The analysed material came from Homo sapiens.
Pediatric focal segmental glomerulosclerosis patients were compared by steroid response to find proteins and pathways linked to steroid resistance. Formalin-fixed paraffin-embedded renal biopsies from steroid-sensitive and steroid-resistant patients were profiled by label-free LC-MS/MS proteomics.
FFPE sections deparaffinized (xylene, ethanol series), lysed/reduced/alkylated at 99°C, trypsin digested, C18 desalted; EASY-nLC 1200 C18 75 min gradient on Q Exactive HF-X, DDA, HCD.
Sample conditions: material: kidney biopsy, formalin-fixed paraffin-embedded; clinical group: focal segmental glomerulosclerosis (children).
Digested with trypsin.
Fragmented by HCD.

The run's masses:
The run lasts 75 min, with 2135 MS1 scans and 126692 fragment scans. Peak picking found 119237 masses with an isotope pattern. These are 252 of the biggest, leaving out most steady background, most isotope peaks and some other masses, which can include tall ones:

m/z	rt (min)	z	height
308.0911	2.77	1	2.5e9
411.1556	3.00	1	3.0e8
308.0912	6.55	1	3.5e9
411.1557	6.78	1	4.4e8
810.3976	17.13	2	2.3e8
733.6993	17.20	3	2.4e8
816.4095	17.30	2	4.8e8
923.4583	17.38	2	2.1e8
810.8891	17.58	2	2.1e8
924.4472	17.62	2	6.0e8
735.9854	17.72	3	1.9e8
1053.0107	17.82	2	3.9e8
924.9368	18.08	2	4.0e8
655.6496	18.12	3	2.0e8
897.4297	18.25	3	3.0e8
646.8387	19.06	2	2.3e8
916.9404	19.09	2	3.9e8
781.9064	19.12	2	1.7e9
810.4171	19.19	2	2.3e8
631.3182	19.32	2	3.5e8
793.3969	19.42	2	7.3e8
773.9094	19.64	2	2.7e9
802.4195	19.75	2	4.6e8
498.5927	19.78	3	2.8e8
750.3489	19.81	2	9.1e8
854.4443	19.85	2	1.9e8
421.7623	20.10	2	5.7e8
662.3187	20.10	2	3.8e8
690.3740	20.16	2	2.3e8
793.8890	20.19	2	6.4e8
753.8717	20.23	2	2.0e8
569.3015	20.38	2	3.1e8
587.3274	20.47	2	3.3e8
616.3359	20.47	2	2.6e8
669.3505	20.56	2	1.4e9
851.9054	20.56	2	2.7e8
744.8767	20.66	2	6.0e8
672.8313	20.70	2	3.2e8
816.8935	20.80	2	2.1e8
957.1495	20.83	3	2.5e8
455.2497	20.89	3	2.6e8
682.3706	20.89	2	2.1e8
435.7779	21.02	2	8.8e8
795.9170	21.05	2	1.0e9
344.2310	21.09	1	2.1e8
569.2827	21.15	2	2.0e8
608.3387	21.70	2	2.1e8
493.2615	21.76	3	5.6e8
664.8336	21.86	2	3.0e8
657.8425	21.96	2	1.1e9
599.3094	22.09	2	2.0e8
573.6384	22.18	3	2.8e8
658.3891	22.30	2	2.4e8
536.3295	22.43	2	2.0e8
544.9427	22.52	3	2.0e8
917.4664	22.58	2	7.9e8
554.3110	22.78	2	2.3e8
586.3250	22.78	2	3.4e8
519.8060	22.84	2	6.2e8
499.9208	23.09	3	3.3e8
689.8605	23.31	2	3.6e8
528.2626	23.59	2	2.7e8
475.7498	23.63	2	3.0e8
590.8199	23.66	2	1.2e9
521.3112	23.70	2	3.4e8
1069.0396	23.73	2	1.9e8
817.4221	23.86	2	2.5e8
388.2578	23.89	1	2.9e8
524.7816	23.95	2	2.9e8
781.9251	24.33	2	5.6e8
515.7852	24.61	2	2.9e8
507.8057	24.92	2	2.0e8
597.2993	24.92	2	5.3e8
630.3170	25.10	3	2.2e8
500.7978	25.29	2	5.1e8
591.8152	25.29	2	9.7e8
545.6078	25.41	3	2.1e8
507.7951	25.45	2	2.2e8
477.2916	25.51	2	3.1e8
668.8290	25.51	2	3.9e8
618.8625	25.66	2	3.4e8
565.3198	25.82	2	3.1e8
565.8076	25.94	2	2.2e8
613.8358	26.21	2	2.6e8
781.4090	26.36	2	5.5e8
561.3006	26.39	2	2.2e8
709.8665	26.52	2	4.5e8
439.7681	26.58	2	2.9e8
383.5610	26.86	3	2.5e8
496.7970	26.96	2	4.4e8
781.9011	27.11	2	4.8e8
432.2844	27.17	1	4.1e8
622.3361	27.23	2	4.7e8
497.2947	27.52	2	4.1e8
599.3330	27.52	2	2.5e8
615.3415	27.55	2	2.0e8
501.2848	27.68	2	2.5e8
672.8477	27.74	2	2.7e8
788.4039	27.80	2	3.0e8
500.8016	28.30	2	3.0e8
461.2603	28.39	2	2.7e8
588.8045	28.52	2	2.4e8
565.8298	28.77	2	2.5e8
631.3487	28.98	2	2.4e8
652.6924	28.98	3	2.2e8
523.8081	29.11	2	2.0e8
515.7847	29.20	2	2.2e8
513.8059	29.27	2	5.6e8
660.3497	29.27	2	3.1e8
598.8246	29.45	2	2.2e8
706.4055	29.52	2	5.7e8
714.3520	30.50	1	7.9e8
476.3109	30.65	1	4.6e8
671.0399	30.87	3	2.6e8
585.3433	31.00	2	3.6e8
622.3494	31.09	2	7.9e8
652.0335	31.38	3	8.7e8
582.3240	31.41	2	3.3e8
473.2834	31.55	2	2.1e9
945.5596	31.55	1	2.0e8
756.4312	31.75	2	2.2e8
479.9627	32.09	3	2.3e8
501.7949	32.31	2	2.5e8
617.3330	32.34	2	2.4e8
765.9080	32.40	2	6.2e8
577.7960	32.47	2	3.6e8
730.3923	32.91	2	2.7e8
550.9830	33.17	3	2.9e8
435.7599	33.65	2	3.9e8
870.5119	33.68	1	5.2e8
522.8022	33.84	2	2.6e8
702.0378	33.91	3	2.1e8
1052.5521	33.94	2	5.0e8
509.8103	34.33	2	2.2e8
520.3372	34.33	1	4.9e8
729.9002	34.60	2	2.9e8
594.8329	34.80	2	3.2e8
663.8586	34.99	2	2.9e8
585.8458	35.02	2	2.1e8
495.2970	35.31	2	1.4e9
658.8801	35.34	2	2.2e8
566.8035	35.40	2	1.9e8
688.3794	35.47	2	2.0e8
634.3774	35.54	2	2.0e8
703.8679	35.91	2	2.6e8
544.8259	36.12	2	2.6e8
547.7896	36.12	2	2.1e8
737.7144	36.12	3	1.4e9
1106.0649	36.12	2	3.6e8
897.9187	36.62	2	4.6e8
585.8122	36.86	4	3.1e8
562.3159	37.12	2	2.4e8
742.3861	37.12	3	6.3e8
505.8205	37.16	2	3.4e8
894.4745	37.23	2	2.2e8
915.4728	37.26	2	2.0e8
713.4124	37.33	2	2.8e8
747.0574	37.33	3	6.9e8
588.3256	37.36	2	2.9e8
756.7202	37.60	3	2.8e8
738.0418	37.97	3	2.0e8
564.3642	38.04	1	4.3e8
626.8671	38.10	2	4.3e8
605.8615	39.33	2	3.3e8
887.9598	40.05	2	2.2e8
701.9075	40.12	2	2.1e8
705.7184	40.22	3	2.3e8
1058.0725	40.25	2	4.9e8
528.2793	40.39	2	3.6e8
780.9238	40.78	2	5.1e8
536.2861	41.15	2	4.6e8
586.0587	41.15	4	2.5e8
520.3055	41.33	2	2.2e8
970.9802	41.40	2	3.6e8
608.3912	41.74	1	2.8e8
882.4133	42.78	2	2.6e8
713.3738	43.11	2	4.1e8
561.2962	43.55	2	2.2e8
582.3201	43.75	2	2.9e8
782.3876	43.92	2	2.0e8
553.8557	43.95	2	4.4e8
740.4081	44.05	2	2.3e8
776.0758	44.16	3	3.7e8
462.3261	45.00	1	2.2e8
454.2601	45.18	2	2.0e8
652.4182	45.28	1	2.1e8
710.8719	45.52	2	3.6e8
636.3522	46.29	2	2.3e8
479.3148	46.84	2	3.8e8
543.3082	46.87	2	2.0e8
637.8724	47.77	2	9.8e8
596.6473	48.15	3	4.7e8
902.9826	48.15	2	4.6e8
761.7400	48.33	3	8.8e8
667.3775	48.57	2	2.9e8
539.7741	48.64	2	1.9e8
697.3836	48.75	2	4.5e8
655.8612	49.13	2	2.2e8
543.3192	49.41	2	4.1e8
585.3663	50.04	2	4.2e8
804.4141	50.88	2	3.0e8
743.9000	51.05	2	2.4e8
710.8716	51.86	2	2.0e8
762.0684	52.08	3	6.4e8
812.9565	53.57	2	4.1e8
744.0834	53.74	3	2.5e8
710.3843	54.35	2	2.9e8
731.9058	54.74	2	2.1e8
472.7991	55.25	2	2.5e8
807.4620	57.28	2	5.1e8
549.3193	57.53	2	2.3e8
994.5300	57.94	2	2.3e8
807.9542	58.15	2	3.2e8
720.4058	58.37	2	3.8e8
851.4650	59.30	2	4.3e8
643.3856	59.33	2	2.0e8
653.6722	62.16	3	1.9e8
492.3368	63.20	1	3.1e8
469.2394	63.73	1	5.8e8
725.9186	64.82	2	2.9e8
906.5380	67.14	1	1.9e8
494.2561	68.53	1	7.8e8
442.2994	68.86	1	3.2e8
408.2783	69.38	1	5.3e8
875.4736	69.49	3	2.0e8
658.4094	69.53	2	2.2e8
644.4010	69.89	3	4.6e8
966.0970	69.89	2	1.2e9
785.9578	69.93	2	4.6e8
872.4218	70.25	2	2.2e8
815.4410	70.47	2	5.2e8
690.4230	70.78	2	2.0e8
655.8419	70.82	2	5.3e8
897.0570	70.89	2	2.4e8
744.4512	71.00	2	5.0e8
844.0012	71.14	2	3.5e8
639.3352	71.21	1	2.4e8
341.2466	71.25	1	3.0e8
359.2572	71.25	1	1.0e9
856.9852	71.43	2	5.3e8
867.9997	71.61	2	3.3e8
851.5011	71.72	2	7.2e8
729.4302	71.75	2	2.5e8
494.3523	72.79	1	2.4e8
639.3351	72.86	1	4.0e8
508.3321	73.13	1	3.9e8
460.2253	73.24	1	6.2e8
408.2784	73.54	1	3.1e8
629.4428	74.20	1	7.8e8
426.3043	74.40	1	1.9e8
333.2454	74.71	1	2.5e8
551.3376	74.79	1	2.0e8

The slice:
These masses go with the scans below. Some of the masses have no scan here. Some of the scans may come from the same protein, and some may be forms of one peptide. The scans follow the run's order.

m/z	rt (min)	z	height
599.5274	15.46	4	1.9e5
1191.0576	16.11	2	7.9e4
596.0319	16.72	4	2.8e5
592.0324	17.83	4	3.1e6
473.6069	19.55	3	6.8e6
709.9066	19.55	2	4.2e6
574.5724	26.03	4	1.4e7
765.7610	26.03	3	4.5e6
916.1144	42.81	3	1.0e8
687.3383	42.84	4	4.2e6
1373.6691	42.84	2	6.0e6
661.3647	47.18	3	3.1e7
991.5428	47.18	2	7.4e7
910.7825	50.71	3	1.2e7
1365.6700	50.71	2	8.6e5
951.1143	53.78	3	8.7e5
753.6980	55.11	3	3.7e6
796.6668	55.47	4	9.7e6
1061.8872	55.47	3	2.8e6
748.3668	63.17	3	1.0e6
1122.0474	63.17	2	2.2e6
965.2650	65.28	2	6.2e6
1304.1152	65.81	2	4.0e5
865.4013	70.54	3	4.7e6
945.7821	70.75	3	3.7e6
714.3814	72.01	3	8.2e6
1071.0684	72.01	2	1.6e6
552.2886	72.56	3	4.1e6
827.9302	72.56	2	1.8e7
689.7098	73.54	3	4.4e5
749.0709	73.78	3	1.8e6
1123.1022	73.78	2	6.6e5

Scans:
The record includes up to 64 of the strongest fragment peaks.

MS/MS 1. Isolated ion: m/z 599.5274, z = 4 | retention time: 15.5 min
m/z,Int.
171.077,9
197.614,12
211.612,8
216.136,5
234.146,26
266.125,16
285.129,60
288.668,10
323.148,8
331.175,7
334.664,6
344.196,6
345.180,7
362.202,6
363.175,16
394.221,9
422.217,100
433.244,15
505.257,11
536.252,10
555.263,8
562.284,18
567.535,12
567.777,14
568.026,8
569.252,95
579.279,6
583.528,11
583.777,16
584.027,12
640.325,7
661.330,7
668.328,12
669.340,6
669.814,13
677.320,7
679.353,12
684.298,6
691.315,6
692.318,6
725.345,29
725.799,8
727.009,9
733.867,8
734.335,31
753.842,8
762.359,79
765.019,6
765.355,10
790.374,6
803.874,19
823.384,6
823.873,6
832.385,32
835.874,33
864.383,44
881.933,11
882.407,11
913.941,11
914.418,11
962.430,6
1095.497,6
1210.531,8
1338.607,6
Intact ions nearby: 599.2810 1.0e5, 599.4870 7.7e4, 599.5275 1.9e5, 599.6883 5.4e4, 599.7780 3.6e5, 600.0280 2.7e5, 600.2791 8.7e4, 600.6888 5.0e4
Call: HQGVM[+15.9949]VGMGQKDS[+27.9949]YVGDEAQSK
Probability: 35%
Other candidates: HQGVM[+15.9949]VGMGQK[+27.9949]DSYVGDEAQSK [10%]
Ion assignments, taking the likeliest candidate: y2 234.146 | y3 362.202 | y4 433.244 | y5 562.284 | y6 677.320 | y7 734.335 | y15 2+ 835.874 | y16 2+ 864.383 | b2 266.125 | b3 323.148 | b4 422.217 | b4 2+ 211.612 | b5 569.252 | b5 2+ 285.129 | b6 668.328 | b6 2+ 334.664 | b7 725.345 | b7 2+ 363.175 | y2-H2O 216.136 | y3-H2O 344.196 | y3-NH3 345.180 | b5-CH4SO 505.257 | b13-H2O 2+ 691.315 | a4 394.221 | a6 640.325 | precursor-CH4SO 4+ 583.528 | precursor-CH4SO 4+ M+1 583.777 | precursor-CH4SO 4+ M+2 584.027

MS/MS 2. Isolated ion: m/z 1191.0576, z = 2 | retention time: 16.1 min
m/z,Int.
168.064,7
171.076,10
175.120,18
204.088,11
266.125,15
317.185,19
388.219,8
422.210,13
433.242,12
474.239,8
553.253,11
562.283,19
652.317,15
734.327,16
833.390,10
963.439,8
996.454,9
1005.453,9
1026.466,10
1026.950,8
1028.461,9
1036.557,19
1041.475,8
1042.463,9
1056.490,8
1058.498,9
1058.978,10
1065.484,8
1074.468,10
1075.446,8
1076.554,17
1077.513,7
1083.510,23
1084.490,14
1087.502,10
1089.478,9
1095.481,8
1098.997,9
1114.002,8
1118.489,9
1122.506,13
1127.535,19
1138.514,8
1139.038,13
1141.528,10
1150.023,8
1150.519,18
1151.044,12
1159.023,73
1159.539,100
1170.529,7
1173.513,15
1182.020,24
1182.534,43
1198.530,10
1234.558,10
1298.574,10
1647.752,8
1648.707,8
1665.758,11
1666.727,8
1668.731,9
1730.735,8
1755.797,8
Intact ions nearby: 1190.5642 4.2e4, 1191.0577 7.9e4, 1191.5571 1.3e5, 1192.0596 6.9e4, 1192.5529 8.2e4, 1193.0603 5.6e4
Call: HQGVMVGM[+15.9949]GQK[+14.0157]DSYVGDEAQSK
Probability: 80%
Other candidates: HQGVMVGM[+15.9949]GQKD[+14.0157]SYVGDEAQSK [5%]
Ion assignments, taking the likeliest candidate: y4 433.242 | y5 562.283 | y7 734.327 | y8 833.390 | y9 996.454 | y10 1083.510 | y11 1198.530 | y20 2+ 1058.498 | y21 2+ 1122.506 | b2 266.125 | b4 422.210 | b5 553.253 | b6 652.317 | b10 1041.475 | b12 1298.574 | b15 1647.752 | b20 2+ 1074.468 | y10-H2O 1065.484 | y16-CH4SO 1665.758 | y21-NH3 2+ 1114.002 | b17-CH4SO 1755.797 | precursor-H2O 2+ 1182.020 | precursor-NH3 2+ 1182.534

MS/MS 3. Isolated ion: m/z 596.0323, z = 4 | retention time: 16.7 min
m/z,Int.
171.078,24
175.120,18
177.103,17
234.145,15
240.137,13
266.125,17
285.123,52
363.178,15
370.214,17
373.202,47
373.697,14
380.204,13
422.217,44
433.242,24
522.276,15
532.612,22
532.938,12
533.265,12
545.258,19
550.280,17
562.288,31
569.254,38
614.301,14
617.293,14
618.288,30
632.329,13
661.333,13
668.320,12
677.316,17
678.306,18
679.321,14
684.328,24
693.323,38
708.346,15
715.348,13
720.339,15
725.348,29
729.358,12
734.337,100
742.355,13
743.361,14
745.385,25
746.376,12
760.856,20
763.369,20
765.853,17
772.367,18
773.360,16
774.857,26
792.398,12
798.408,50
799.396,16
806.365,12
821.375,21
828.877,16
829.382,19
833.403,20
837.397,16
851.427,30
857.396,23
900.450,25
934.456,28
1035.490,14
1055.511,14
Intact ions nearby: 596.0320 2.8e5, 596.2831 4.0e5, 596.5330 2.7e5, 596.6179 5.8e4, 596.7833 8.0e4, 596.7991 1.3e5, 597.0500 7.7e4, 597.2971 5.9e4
Call: unidentified

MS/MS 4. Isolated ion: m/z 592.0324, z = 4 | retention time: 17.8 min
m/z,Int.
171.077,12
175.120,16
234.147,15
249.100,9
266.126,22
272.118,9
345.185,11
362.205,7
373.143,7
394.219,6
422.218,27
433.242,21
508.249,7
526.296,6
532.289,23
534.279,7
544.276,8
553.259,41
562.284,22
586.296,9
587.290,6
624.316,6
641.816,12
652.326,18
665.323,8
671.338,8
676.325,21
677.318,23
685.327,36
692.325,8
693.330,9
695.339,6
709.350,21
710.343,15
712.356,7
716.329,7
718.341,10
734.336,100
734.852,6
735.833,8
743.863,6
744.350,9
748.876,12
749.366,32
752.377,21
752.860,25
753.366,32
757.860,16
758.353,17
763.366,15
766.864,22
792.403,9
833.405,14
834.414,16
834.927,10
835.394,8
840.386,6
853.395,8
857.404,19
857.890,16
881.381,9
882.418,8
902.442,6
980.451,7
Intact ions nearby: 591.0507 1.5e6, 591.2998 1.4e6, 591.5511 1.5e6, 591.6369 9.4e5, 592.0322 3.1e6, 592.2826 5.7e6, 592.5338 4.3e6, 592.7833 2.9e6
Call: none found

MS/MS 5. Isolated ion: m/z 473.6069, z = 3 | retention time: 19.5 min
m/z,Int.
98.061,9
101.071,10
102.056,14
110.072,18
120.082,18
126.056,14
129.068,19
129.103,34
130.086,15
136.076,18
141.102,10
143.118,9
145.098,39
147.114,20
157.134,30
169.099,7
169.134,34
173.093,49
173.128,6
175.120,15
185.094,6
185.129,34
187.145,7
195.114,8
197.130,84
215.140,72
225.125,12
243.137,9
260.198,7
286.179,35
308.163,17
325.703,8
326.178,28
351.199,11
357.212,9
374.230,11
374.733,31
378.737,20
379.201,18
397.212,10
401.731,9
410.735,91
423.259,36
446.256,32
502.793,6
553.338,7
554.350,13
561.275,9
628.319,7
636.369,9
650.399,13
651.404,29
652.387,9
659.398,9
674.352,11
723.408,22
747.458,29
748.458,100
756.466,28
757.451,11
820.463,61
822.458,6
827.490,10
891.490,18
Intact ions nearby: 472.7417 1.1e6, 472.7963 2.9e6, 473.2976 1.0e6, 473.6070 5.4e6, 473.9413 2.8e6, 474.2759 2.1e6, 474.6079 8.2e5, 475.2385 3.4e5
Call: EITALAPSTM[+15.9949]KIK
Probability: 99%
Ion assignments: y1 147.114 | y2 260.198 | y5 636.369 | y6 723.408 | y7 820.463 | y7 2+ 410.735 | y8 891.490 | y8 2+ 446.256 | y9 2+ 502.793 | b2 243.137 | y1-H2O 129.103 | y1-NH3 130.086 | y7-CH4SO 756.466 | y7-CH4SO 2+ 378.737 | y7-H2O 2+ 401.731 | b2-H2O 225.125 | b4-H2O 397.212 | a1 102.056 | a2 215.140 | internal ITA 286.179 | internal TALA 357.212 | internal PSTM[+15.9949]K 561.275 | internal PSTM[+15.9949]KI 674.352

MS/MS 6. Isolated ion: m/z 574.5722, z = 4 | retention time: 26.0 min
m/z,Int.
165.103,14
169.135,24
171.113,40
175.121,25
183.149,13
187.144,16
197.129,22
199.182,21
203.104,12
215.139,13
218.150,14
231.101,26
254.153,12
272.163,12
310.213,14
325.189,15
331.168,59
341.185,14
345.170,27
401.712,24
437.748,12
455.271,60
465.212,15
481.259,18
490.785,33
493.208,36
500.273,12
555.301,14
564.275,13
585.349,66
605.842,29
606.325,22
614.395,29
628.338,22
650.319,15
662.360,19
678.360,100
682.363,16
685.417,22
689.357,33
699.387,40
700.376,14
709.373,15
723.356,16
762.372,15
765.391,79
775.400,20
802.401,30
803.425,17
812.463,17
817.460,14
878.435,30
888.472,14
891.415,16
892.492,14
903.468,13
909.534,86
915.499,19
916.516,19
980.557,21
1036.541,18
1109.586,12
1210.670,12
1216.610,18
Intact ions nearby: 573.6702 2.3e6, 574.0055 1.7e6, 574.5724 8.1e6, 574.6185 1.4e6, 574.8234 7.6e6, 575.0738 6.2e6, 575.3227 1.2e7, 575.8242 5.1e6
Call: VAPEEHPVLLTEAPLNPKANR
Probability: 99%
Ion assignments: y1 175.121 | y5 585.349 | y6 699.387 | y7 812.463 | y8 909.534 | y8 2+ 455.271 | y9 980.557 | y9 2+ 490.785 | y10 1109.586 | y10 2+ 555.301 | y11 1210.670 | y11 2+ 605.842 | y12 2+ 662.360 | b2 171.113 | y6-NH3 682.363 | y8-NH3 892.492 | internal PVL 310.213 | internal PLN 325.189
Looks chimeric with: LGTLSPAFSTR (2+), giving b3 272.163 | y6 678.360 | y7 765.391 | y10 1036.541

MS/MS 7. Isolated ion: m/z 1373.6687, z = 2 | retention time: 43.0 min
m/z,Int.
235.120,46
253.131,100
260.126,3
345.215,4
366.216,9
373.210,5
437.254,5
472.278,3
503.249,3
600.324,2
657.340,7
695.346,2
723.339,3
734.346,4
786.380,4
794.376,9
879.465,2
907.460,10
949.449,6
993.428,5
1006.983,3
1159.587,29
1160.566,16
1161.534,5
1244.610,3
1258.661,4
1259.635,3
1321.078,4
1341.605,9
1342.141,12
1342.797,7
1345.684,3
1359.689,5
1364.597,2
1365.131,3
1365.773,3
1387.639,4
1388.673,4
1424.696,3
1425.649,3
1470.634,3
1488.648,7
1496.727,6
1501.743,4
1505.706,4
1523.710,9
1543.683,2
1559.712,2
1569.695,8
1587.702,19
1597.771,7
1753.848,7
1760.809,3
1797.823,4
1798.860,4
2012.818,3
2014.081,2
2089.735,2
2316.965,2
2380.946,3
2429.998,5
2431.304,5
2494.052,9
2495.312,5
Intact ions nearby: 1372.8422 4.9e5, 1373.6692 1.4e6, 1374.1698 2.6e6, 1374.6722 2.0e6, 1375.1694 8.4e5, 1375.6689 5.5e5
Call: TTGIVM[+15.9949]DSGDGVTHTVPIYEGYALPH
Probability: 99%
Ion assignments: y2 253.131 | y3 366.216 | y4 437.254 | y5 600.324 | y6 657.340 | y7 786.380 | y8 949.449 | y10 1159.587 | y11 1258.661 | y12 1359.689 | y19 2+ 1006.983 | b3 260.126 | b4 373.210 | b5 472.278 | b7 734.346 | b10 993.428 | b14 1387.639 | b16 2+ 794.376 | y2-H2O 235.120 | a4 345.215 | precursor-NH3 2+ 1365.131 | internal PIYEGY 723.339

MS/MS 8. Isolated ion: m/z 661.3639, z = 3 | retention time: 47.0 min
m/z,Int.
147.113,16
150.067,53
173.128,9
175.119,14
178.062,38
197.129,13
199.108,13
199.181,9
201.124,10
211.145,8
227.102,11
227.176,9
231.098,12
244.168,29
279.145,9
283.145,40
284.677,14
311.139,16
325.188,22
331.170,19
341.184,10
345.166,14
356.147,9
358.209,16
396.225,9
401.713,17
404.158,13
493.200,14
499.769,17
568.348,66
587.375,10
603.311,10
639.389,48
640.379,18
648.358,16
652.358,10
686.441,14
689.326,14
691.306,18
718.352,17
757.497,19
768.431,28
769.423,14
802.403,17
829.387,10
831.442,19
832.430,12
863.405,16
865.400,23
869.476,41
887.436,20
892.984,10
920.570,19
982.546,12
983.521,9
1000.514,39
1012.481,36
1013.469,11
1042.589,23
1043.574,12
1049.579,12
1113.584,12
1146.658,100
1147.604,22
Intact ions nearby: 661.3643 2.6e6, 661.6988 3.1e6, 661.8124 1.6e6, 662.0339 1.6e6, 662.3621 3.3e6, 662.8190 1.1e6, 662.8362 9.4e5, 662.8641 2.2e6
Call: [+27.9949]-VAPEEHPVLLTEAPLNPK
Probability: 85%
Ion assignments: y1 147.113 | y2 244.168 | y3 358.209 | y5 568.348 | y5 2+ 284.677 | y6 639.389 | y7 768.431 | y8 869.476 | b2 199.108 | b6 691.306 | b8 887.436 | b9 1000.514 | b10 1113.584 | y3-NH3 341.184 | internal PLN 325.188 | internal PEE 356.147 | internal APLN 396.225 | internal PEEHPV 689.326

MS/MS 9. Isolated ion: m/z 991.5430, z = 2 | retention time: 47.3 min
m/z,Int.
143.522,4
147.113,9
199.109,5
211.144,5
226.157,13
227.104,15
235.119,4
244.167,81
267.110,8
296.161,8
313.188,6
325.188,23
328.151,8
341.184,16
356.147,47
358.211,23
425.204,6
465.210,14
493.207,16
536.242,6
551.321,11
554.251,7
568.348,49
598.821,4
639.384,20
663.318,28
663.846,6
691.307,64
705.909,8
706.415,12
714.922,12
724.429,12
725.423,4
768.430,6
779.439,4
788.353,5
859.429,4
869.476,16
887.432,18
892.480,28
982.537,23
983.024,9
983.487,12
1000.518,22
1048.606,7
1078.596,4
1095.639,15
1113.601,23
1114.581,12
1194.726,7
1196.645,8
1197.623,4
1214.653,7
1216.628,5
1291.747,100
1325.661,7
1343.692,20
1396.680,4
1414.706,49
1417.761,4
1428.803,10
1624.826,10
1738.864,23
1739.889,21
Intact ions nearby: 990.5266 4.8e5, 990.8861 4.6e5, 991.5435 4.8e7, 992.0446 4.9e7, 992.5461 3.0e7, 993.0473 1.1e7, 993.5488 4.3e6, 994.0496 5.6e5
The same neutral mass as scan 8, at another charge and at about the same time. Shared peaks include scan 8's b10, y1, y2, y3, y5, y6, y7 and y8.
Call: [+27.9949]-VAPEEHPVLLTEAPLNPK
Probability: 85%
Ion assignments: y1 147.113 | y2 244.167 | y3 358.211 | y5 568.348 | y6 639.384 | y7 768.430 | y8 869.476 | y10 1095.639 | y11 1194.726 | y12 1291.747 | y13 1428.803 | y13 2+ 714.922 | y14 2+ 779.439 | y16 2+ 892.480 | b2 199.109 | b3 296.161 | b4 425.204 | b5 554.251 | b6 691.307 | b7 788.353 | b8 887.432 | b9 1000.518 | b10 1113.601 | b11 1214.653 | b12 1343.692 | b13 1414.706 | y2-H2O 226.157 | y3-NH3 341.184 | y5-NH3 551.321 | y13-H2O 2+ 705.909 | b5-H2O 536.242 | b11-H2O 1196.645 | b11-H2O 2+ 598.821 | b12-H2O 1325.661 | a8 859.429 | precursor-H2O 2+ 982.537 | precursor-NH3 2+ 983.024 | internal PL 211.144 | internal PE 227.104 | internal HP 235.119 | internal EH 267.110 | internal PLN 325.188 | internal PEE 356.147 | internal PEEH 493.207 | y13-H2O 2+ M+1 706.415

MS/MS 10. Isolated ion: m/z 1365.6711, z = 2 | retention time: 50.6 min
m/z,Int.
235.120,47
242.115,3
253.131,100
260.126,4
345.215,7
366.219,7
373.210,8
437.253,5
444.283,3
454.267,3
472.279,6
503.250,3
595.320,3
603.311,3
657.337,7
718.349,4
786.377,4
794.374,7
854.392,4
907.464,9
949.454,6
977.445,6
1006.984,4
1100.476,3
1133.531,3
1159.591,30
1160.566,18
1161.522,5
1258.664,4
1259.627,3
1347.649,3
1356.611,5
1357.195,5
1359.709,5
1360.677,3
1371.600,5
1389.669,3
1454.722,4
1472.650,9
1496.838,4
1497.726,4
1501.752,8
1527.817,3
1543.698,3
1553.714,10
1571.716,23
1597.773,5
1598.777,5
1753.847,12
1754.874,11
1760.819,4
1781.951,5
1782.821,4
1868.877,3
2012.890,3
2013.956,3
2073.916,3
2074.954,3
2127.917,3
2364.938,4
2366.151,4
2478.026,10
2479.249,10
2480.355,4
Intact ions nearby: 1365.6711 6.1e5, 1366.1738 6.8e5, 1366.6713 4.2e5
Against scan 7, the neutral mass is about 16.00 Da lighter. Shared peaks include that scan's y4, y6, y7, y8, y10, y11, y12 and y19 2+. Moved by the same mass: that scan's b7 to 718.349, b10 to 977.445.
Call: TTGIVMDSGDGVTHTVPIYEGYALPH
Probability: 99%
Ion assignments: y2 253.131 | y3 366.219 | y4 437.253 | y6 657.337 | y7 786.377 | y8 949.454 | y10 1159.591 | y11 1258.664 | y12 1359.709 | y14 1597.773 | y19 2+ 1006.984 | b3 260.126 | b4 373.210 | b5 472.279 | b6 603.311 | b7 718.349 | b10 977.445 | b12 1133.531 | b14 1371.600 | b15 1472.650 | b16 1571.716 | y2-H2O 235.120 | b3-H2O 242.115 | b5-H2O 454.267 | b16-H2O 1553.714 | a4 345.215 | a5 444.283 | internal PIYE 503.250 | y14 M+1 1598.777

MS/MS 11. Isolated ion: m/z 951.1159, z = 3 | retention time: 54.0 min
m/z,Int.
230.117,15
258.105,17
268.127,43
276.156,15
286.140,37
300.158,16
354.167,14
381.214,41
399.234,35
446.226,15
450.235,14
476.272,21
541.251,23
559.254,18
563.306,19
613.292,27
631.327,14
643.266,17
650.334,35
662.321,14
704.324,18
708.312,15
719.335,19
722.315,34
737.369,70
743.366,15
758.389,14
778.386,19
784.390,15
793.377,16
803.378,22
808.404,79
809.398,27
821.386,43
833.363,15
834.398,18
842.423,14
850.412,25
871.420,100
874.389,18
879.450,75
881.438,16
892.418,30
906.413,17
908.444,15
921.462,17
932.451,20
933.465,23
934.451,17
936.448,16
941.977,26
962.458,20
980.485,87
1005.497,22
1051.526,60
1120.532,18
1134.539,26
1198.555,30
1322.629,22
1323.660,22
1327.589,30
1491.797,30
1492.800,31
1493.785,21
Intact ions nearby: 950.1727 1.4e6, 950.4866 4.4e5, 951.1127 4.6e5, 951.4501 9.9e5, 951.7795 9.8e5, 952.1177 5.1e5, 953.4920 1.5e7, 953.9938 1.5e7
Call: [+27.9949]-EKLC[+57.0215]YVALDFEQEM[+15.9949]ATAASSSSLEK
Probability: 50%
Other candidates: EK[+27.9949]LC[+57.0215]YVALDFEQEM[+15.9949]ATAASSSSLEK [35%]
Ion assignments, taking the likeliest candidate: y2 276.156 | y4 476.272 | y5 563.306 | y6 650.334 | y7 737.369 | y8 808.404 | y9 879.450 | y10 980.485 | y11 1051.526 | y12 1198.555 | y13 1327.589 | b2 286.140 | b4 559.254 | b5 722.315 | b6 821.386 | b7 892.418 | b8 1005.497 | b9 1120.532 | y14-H2O 2+ 719.335 | b2-H2O 268.127 | b3-H2O 381.214 | b4-H2O 541.251 | b6-H2O 803.378

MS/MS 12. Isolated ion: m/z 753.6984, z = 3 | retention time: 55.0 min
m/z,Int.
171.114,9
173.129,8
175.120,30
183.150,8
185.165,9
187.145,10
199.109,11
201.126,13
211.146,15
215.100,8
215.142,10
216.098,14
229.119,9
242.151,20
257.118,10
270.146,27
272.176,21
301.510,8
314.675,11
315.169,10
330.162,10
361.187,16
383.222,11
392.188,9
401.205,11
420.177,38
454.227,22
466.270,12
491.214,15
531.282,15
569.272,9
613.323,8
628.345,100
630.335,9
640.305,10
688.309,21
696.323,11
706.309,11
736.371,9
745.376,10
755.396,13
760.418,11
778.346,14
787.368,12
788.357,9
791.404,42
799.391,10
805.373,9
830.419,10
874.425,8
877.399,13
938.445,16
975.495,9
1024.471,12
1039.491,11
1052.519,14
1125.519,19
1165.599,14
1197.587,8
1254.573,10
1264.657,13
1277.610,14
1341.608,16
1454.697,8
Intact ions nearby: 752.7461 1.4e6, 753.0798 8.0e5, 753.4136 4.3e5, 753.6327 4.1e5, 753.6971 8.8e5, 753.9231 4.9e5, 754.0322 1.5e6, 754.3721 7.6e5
Call: [+27.9949]-DLYANTVLSGGTTM[+15.9949]YPGIADR
Probability: 80%
Ion assignments: y1 175.120 | y3 361.187 | y5 531.282 | y6 628.345 | y6 2+ 314.675 | y7 791.404 | y8 938.445 | y9 1039.491 | y12 1254.573 | y13 1341.608 | y14 1454.697 | b2 257.118 | b3 420.177 | b4 491.214 | b6 706.309 | b7 805.373 | y9-CH4SO 975.495 | y13-CH4SO 1277.610 | b7-H2O 787.368 | b7-NH3 788.357 | a2 229.119 | a3 392.188 | internal GI 171.114 | internal TV-CO 173.129 | internal TV 201.126 | internal NT 216.098 | internal GIA 242.151 | internal NTV 315.169

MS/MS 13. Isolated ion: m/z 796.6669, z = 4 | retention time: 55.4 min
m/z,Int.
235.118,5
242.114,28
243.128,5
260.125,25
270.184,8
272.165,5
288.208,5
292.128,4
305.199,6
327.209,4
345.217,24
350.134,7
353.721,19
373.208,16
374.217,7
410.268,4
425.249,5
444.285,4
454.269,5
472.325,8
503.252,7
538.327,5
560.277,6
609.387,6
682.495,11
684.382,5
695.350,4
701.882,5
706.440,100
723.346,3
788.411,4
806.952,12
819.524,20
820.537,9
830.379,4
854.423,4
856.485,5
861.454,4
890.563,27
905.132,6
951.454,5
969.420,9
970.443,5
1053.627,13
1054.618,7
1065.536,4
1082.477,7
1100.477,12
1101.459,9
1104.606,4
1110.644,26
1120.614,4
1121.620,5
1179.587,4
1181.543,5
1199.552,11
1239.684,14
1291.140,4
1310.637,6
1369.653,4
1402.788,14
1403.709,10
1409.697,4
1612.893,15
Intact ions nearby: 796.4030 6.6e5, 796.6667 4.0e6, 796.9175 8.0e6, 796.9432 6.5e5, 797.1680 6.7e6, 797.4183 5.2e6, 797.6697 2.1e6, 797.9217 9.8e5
Compared with scan 10, this peptide measures about 453.31 Da heavier. Shared peaks include that scan's b3 and b4. Moved by the same mass: that scan's y2 to 706.440 (y6 here), y3 to 819.524 (y7 here), y4 to 890.563 (y8 here), y6 to 1110.644 (y10 here), y7 to 1239.684 (y11 here).
Call: TTGIVMDSGDGVTHTVPIYEGYALPHAILR
Probability: 99%
Ion assignments: y2 288.208 | y4 472.325 | y5 609.387 | y5 2+ 305.199 | y6 706.440 | y6 2+ 353.721 | y7 819.524 | y7 2+ 410.268 | y8 890.563 | y9 1053.627 | y10 1110.644 | y11 1239.684 | y12 2+ 701.882 | y14 1612.893 | y14 2+ 806.952 | y15 2+ 856.485 | y18 3+ 684.382 | b3 260.125 | b4 373.208 | y6-NH3 2+ 345.217 | b3-H2O 242.114 | b5-H2O 454.269 | internal PH 235.118 | internal GIV 270.184 | internal GYA 292.128 | internal YEG 350.134 | internal PIYE 503.252 | internal PIYEG 560.277

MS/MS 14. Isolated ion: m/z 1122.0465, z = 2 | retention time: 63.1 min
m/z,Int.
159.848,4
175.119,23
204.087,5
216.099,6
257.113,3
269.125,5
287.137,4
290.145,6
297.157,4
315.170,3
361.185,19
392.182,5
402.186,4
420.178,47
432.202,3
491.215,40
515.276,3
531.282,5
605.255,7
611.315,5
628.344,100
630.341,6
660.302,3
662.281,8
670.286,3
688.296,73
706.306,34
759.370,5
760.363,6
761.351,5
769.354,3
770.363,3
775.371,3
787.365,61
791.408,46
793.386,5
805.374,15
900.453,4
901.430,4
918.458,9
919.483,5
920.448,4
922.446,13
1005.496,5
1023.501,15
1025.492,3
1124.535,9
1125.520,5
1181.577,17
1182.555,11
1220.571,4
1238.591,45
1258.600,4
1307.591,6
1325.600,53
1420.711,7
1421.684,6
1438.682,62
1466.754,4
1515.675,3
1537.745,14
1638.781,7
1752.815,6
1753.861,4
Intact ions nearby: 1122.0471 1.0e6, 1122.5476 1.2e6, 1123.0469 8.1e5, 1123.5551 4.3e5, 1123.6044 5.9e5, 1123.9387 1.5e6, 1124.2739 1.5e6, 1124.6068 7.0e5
Call: [+27.9949]-DLYANTVLSGGTTMYPGIADR
Probability: 90%
Ion assignments: y1 175.119 | y2 290.145 | y3 361.185 | y5 531.282 | y6 628.344 | y7 791.408 | y8 922.446 | y9 1023.501 | y10 1124.535 | y11 1181.577 | y12 1238.591 | y13 1325.600 | y14 1438.682 | y15 1537.745 | b2 257.113 | b3 420.178 | b4 491.215 | b5 605.255 | b6 706.306 | b7 805.374 | b8 918.458 | b9 1005.496 | b12 1220.571 | y6-NH3 611.315 | y13-H2O 1307.591 | y14-H2O 1420.711 | y14-NH3 1421.684 | b6-H2O 688.296 | b7-H2O 787.365 | b8-H2O 900.453 | b8-NH3 901.430 | a3 392.182 | internal NT 216.099 | internal ANT-H2O 269.125 | internal ANT 287.137

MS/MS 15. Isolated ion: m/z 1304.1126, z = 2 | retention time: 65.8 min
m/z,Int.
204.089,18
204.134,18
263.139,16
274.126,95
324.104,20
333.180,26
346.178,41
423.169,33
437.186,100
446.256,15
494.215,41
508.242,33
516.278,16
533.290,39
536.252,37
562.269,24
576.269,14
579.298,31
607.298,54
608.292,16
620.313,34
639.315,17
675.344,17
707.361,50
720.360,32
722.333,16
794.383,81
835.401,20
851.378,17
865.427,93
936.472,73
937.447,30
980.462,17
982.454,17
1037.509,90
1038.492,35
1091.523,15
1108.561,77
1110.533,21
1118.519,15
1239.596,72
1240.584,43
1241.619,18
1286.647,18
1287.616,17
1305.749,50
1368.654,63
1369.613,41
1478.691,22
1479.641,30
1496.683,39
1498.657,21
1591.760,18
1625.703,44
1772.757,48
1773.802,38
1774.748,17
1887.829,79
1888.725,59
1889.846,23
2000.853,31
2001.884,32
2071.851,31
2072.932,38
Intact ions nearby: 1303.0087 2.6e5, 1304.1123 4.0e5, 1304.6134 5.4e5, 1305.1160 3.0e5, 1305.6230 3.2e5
Call: LC[+57.0215]YVALDFEQEMATAASSSSLEK[+57.0215]
Probability: 40%
Other candidates: LC[+57.0215]YVALDFEQEMATAASSSSLE[+57.0215]K [30%]
Ion assignments, taking the likeliest candidate: y1 204.134 | y2 333.180 | y3 446.256 | y4 533.290 | y5 620.313 | y6 707.361 | y7 794.383 | y8 865.427 | y9 936.472 | y10 1037.509 | y11 1108.561 | y13 1368.654 | y14 1496.683 | y15 1625.703 | y17 1887.829 | b2 274.126 | b3 437.186 | b4 536.252 | b5 607.298 | b7 835.401 | b8 982.454 | b10 1239.596 | y11-NH3 1091.523 | y14-H2O 1478.691 | y14-NH3 1479.641 | a5 579.298 | internal YV 263.139 | internal C[+57.0215]Y 324.104 | internal C[+57.0215]YV 423.169

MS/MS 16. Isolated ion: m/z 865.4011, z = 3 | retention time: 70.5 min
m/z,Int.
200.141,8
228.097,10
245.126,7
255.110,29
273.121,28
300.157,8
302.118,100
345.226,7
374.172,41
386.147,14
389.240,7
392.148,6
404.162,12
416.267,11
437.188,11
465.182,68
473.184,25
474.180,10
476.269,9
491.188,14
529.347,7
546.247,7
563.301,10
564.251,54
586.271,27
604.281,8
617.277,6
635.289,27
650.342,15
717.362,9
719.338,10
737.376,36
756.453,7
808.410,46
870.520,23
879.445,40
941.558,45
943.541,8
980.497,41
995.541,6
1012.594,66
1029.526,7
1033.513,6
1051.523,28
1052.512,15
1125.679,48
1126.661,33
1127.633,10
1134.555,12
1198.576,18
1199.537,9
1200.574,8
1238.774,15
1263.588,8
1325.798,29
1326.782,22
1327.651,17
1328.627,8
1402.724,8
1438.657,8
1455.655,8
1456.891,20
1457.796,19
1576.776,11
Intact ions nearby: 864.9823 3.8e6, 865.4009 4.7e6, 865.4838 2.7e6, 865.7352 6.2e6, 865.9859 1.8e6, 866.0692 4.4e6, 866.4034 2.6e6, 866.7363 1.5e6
Call: [+27.9949]-LC[+57.0215]YVALDFEQEM[+15.9949]ATAASSSSLEK
Probability: 90%
Ion assignments: y3 389.240 | y4 476.269 | y5 563.301 | y6 650.342 | y7 737.376 | y8 808.410 | y9 879.445 | y10 980.497 | y11 1051.523 | y12 1198.576 | y14 1455.655 | b2 302.118 | b3 465.182 | b4 564.251 | b5 635.289 | y11-H2O 1033.513 | y14-NH3 1438.657 | y14-H2O 2+ 719.338 | b4-H2O 546.247 | b5-H2O 617.277 | a3 437.188 | internal ALD 300.157 | internal DFE 392.148

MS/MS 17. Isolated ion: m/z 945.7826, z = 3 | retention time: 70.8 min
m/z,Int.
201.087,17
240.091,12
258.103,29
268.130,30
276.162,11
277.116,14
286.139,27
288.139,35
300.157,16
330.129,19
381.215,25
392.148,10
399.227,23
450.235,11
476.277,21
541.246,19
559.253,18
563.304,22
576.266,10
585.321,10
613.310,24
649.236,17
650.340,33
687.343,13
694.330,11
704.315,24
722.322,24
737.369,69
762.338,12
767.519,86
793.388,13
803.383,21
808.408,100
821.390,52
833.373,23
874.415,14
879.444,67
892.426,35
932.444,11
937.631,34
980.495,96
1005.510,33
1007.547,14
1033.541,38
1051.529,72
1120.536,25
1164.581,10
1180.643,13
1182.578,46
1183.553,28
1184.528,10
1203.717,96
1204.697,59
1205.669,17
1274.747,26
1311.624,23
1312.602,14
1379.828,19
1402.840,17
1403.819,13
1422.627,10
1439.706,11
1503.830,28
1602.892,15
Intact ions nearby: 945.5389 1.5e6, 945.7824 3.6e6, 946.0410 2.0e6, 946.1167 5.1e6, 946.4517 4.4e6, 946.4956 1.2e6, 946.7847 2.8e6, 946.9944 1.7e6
Relative to scan 16, this peptide measures about 241.14 Da heavier. Recurring here: scan 16's y4, y5, y6, y7, y8, y9, y10 and y11.
Call: EK[+27.9949]LC[+57.0215]YVALDFEQEMATAASSSSLEK
Probability: 70%
Other candidates: [+27.9949]-EKLC[+57.0215]YVALDFEQEMATAASSSSLEK [20%]
Ion assignments, taking the likeliest candidate: y4 476.277 | y5 563.304 | y6 650.340 | y7 737.369 | y8 808.408 | y9 879.444 | y10 980.495 | y11 1051.529 | y12 1182.578 | y13 1311.624 | b2 286.139 | b3 399.227 | b4 559.253 | b5 722.322 | b6 821.390 | b7 892.426 | b8 1005.510 | b9 1120.536 | y14-NH3 1422.627 | b2-H2O 268.130 | b3-H2O 381.215 | b4-H2O 541.246 | b5-H2O 704.315 | b6-H2O 803.383 | b7-H2O 874.415 | a5 694.330 | internal ALD 300.157 | internal DFE 392.148

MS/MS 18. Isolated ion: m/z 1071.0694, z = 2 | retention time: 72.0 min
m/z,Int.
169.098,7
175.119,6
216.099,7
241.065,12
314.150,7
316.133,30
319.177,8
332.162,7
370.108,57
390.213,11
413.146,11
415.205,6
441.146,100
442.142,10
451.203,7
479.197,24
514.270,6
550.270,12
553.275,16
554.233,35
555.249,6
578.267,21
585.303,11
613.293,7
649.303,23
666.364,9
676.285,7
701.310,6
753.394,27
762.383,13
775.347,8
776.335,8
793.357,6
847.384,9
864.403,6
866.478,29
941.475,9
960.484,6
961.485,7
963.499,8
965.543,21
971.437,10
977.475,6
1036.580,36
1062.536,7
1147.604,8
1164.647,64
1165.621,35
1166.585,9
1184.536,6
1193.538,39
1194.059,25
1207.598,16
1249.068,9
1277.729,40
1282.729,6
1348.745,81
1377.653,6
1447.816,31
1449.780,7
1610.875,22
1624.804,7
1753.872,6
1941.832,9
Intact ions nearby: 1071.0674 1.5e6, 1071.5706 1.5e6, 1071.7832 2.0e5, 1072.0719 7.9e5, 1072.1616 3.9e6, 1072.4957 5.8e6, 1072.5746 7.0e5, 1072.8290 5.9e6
Call: NTPAM[+15.9949]YVAIQAVLSLYASGR
Probability: 85%
Other candidates: NTP[+15.9949]AMYVAIQAVLSLYASGR [15%]
Ion assignments, taking the likeliest candidate: y1 175.119 | y3 319.177 | y4 390.213 | y5 553.275 | y6 666.364 | y7 753.394 | y8 866.478 | y9 965.543 | y10 1036.580 | y11 1164.647 | y12 1277.729 | y13 1348.745 | y14 1447.816 | y15 1610.875 | y18 2+ 963.499 | b2 216.099 | b7 793.357 | b8 864.403 | b9 977.475 | y11-NH3 1147.604 | b6-H2O 676.285 | b7-H2O 775.347 | b7-NH3 776.335 | precursor-NH3 2+ 1062.536 | internal PA 169.098 | internal PAM[+15.9949] 316.133 | internal PAM[+15.9949]Y 479.197 | internal PAM[+15.9949]YV 578.267 | internal PAM[+15.9949]YVA 649.303

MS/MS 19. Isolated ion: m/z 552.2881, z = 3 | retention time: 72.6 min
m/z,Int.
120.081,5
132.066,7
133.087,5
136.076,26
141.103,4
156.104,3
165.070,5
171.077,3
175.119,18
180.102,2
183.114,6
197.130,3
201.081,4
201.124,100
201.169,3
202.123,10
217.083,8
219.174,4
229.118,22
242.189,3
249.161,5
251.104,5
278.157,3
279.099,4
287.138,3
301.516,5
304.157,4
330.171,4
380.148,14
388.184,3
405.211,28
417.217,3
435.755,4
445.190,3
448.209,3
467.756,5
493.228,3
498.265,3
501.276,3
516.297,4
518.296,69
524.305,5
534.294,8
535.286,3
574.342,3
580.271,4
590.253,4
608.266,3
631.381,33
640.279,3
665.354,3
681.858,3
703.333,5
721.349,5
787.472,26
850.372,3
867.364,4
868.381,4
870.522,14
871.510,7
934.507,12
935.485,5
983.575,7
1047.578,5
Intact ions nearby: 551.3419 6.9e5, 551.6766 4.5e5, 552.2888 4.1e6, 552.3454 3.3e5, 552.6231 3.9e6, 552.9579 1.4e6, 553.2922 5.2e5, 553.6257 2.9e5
Call: DLTDYLM[+15.9949]K[+27.9949]ILTER
Probability: 90%
Ion assignments: y1 175.119 | y2 304.157 | y3 405.211 | y4 518.296 | y5 631.381 | y6 787.472 | y7 934.507 | y7 2+ 467.756 | y8 1047.578 | y8 2+ 524.305 | b2 229.118 | b3 330.171 | b4 445.190 | b5 608.266 | b6 721.349 | b7 868.381 | y2-NH3 287.138 | y3-NH3 388.184 | y4-NH3 501.276 | y7-CH4SO 2+ 435.755 | b5-H2O 590.253 | b6-H2O 703.333 | b7-H2O 850.372 | a2 201.124 | internal TD 217.083 | internal DY-CO 251.104 | internal DY 279.099 | internal TDY 380.148 | internal LM[+15.9949]K[+27.9949] 417.217 | internal LTDY 493.228 | immonium Y 136.076

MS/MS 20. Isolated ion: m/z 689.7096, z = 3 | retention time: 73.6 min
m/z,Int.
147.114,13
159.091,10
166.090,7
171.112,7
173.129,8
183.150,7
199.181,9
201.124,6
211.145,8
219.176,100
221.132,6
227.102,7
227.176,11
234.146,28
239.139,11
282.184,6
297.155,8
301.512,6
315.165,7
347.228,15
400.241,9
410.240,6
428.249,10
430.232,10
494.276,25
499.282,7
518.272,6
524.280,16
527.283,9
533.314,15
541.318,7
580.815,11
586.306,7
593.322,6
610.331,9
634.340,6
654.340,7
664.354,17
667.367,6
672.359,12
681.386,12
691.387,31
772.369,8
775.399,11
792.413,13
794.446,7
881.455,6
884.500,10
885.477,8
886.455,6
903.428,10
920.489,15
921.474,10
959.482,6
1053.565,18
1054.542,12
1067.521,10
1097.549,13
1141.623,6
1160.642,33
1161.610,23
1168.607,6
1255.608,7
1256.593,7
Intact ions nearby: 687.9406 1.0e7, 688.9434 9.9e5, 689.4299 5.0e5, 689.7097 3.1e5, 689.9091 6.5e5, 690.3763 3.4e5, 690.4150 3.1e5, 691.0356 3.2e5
Call: IGGSILASLSTFQQMWISK
Probability: 99%
Ion assignments: y1 147.114 | y2 234.146 | y3 347.228 | y4 533.314 | y5 664.354 | y6 792.413 | y8 1067.521 | y10 1255.608 | y16 2+ 920.489 | b2 171.112 | b4 315.165 | b5 428.249 | y7-NH3 903.428 | b4-H2O 297.155 | b5-H2O 410.240 | b8-H2O 681.386 | immonium W 159.091

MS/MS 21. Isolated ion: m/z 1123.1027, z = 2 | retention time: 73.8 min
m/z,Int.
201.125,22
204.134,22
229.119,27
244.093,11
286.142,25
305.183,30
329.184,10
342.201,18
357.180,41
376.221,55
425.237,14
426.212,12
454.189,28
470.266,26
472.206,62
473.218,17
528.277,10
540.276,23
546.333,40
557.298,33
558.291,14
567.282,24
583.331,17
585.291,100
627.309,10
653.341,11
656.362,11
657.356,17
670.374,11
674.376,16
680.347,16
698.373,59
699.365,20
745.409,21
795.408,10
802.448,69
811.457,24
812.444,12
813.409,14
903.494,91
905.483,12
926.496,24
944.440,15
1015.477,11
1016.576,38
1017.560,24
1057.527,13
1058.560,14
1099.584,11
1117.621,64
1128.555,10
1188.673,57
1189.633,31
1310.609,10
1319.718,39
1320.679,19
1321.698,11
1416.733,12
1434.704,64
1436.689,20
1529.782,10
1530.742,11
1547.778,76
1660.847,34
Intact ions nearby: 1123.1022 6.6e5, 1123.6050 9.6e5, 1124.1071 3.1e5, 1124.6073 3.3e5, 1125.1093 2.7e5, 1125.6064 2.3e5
Call: DLGADIILDMATLTGAQGIATGK
Probability: 99%
Ion assignments: y2 204.134 | y3 305.183 | y4 376.221 | y6 546.333 | y7 674.376 | y8 745.409 | y9 802.448 | y10 903.494 | y11 1016.576 | y12 1117.621 | y13 1188.673 | y14 1319.718 | y15 1434.704 | b2 229.119 | b3 286.142 | b4 357.180 | b5 472.206 | b6 585.291 | b7 698.373 | b8 811.457 | b9 926.496 | b10 1057.527 | b11 1128.555 | y7-H2O 656.362 | y7-NH3 657.356 | y15-H2O 1416.733 | y16-H2O 1529.782 | b5-H2O 454.189 | b6-H2O 567.282 | a2 201.125 | a4 329.184 | a6 557.298 | internal GAD 244.093 | internal DII 342.201

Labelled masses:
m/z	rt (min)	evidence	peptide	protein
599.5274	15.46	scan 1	HQGVM[+15.9949]VGMGQKDS[+27.9949]YVGDEAQSK (only a guess)	ACTG1 (or a close relative), if the peptide is right
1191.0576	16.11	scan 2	HQGVMVGM[+15.9949]GQK[+14.0157]DSYVGDEAQSK (site uncertain)	ACTG1 (or a close relative)
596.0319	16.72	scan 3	no label	-
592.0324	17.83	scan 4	no label	-
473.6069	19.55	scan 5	EITALAPSTM[+15.9949]KIK	ACTG1 (or a close relative)
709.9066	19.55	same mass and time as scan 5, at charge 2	EITALAPSTM[+15.9949]KIK	ACTG1 (or a close relative)
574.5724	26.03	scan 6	VAPEEHPVLLTEAPLNPKANR	ACTG1 (or a close relative)
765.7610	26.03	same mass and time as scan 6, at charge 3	VAPEEHPVLLTEAPLNPKANR	ACTG1 (or a close relative)
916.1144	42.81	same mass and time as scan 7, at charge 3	TTGIVM[+15.9949]DSGDGVTHTVPIYEGYALPH	ACTG1 (or a close relative)
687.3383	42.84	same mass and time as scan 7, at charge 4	TTGIVM[+15.9949]DSGDGVTHTVPIYEGYALPH	ACTG1 (or a close relative)
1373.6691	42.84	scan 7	TTGIVM[+15.9949]DSGDGVTHTVPIYEGYALPH	ACTG1 (or a close relative)
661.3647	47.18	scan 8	[+27.9949]-VAPEEHPVLLTEAPLNPK	ACTG1 (or a close relative)
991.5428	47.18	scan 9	[+27.9949]-VAPEEHPVLLTEAPLNPK	ACTG1 (or a close relative)
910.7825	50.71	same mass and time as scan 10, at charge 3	TTGIVMDSGDGVTHTVPIYEGYALPH	ACTG1 (or a close relative)
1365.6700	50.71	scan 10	TTGIVMDSGDGVTHTVPIYEGYALPH	ACTG1 (or a close relative)
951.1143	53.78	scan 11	[+27.9949]-EKLC[+57.0215]YVALDFEQEM[+15.9949]ATAASSSSLEK (site uncertain)	ACTG1 (or a close relative)
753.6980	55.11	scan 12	[+27.9949]-DLYANTVLSGGTTM[+15.9949]YPGIADR (uncertain)	ACTG1 (or a close relative), if the peptide is right
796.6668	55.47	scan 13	TTGIVMDSGDGVTHTVPIYEGYALPHAILR	ACTG1 (or a close relative)
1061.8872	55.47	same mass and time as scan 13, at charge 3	TTGIVMDSGDGVTHTVPIYEGYALPHAILR	ACTG1 (or a close relative)
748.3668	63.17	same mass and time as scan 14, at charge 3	[+27.9949]-DLYANTVLSGGTTMYPGIADR	ACTG1 (or a close relative)
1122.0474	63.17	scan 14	[+27.9949]-DLYANTVLSGGTTMYPGIADR	ACTG1 (or a close relative)
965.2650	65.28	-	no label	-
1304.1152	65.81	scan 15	LC[+57.0215]YVALDFEQEMATAASSSSLEK[+57.0215] (only a guess)	ACTG1 (or a close relative), if the peptide is right
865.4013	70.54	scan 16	[+27.9949]-LC[+57.0215]YVALDFEQEM[+15.9949]ATAASSSSLEK	ACTG1 (or a close relative)
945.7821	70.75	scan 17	EK[+27.9949]LC[+57.0215]YVALDFEQEMATAASSSSLEK (site uncertain)	ACTG1 (or a close relative)
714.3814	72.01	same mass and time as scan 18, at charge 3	NTPAM[+15.9949]YVAIQAVLSLYASGR (site uncertain)	ACTG1 (or a close relative)
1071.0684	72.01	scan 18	NTPAM[+15.9949]YVAIQAVLSLYASGR (site uncertain)	ACTG1 (or a close relative)
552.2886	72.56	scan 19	DLTDYLM[+15.9949]K[+27.9949]ILTER	ACTG1 (or a close relative)
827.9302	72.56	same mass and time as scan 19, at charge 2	DLTDYLM[+15.9949]K[+27.9949]ILTER	ACTG1 (or a close relative)
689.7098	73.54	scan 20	IGGSILASLSTFQQMWISK	ACTG1 (or a close relative)
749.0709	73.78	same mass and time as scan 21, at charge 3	DLGADIILDMATLTGAQGIATGK	NPEPL1
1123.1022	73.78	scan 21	DLGADIILDMATLTGAQGIATGK	NPEPL1

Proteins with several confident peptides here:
- Scans 2, 5, 6, 7, 8, 9, 10, 11, 13, 14, 16, 17, 18, 19 and 20: 12 peptides of Actin, cytoplasmic 2 (ACTG1, P63261). These scans cover residues 40-61, 96-116, 128-177, 184-196, 214-238, 292-312, 316-328 and 341-359 of its 375 residues. Each could also come from a close relative. Scans 1, 12 and 15 may belong here too.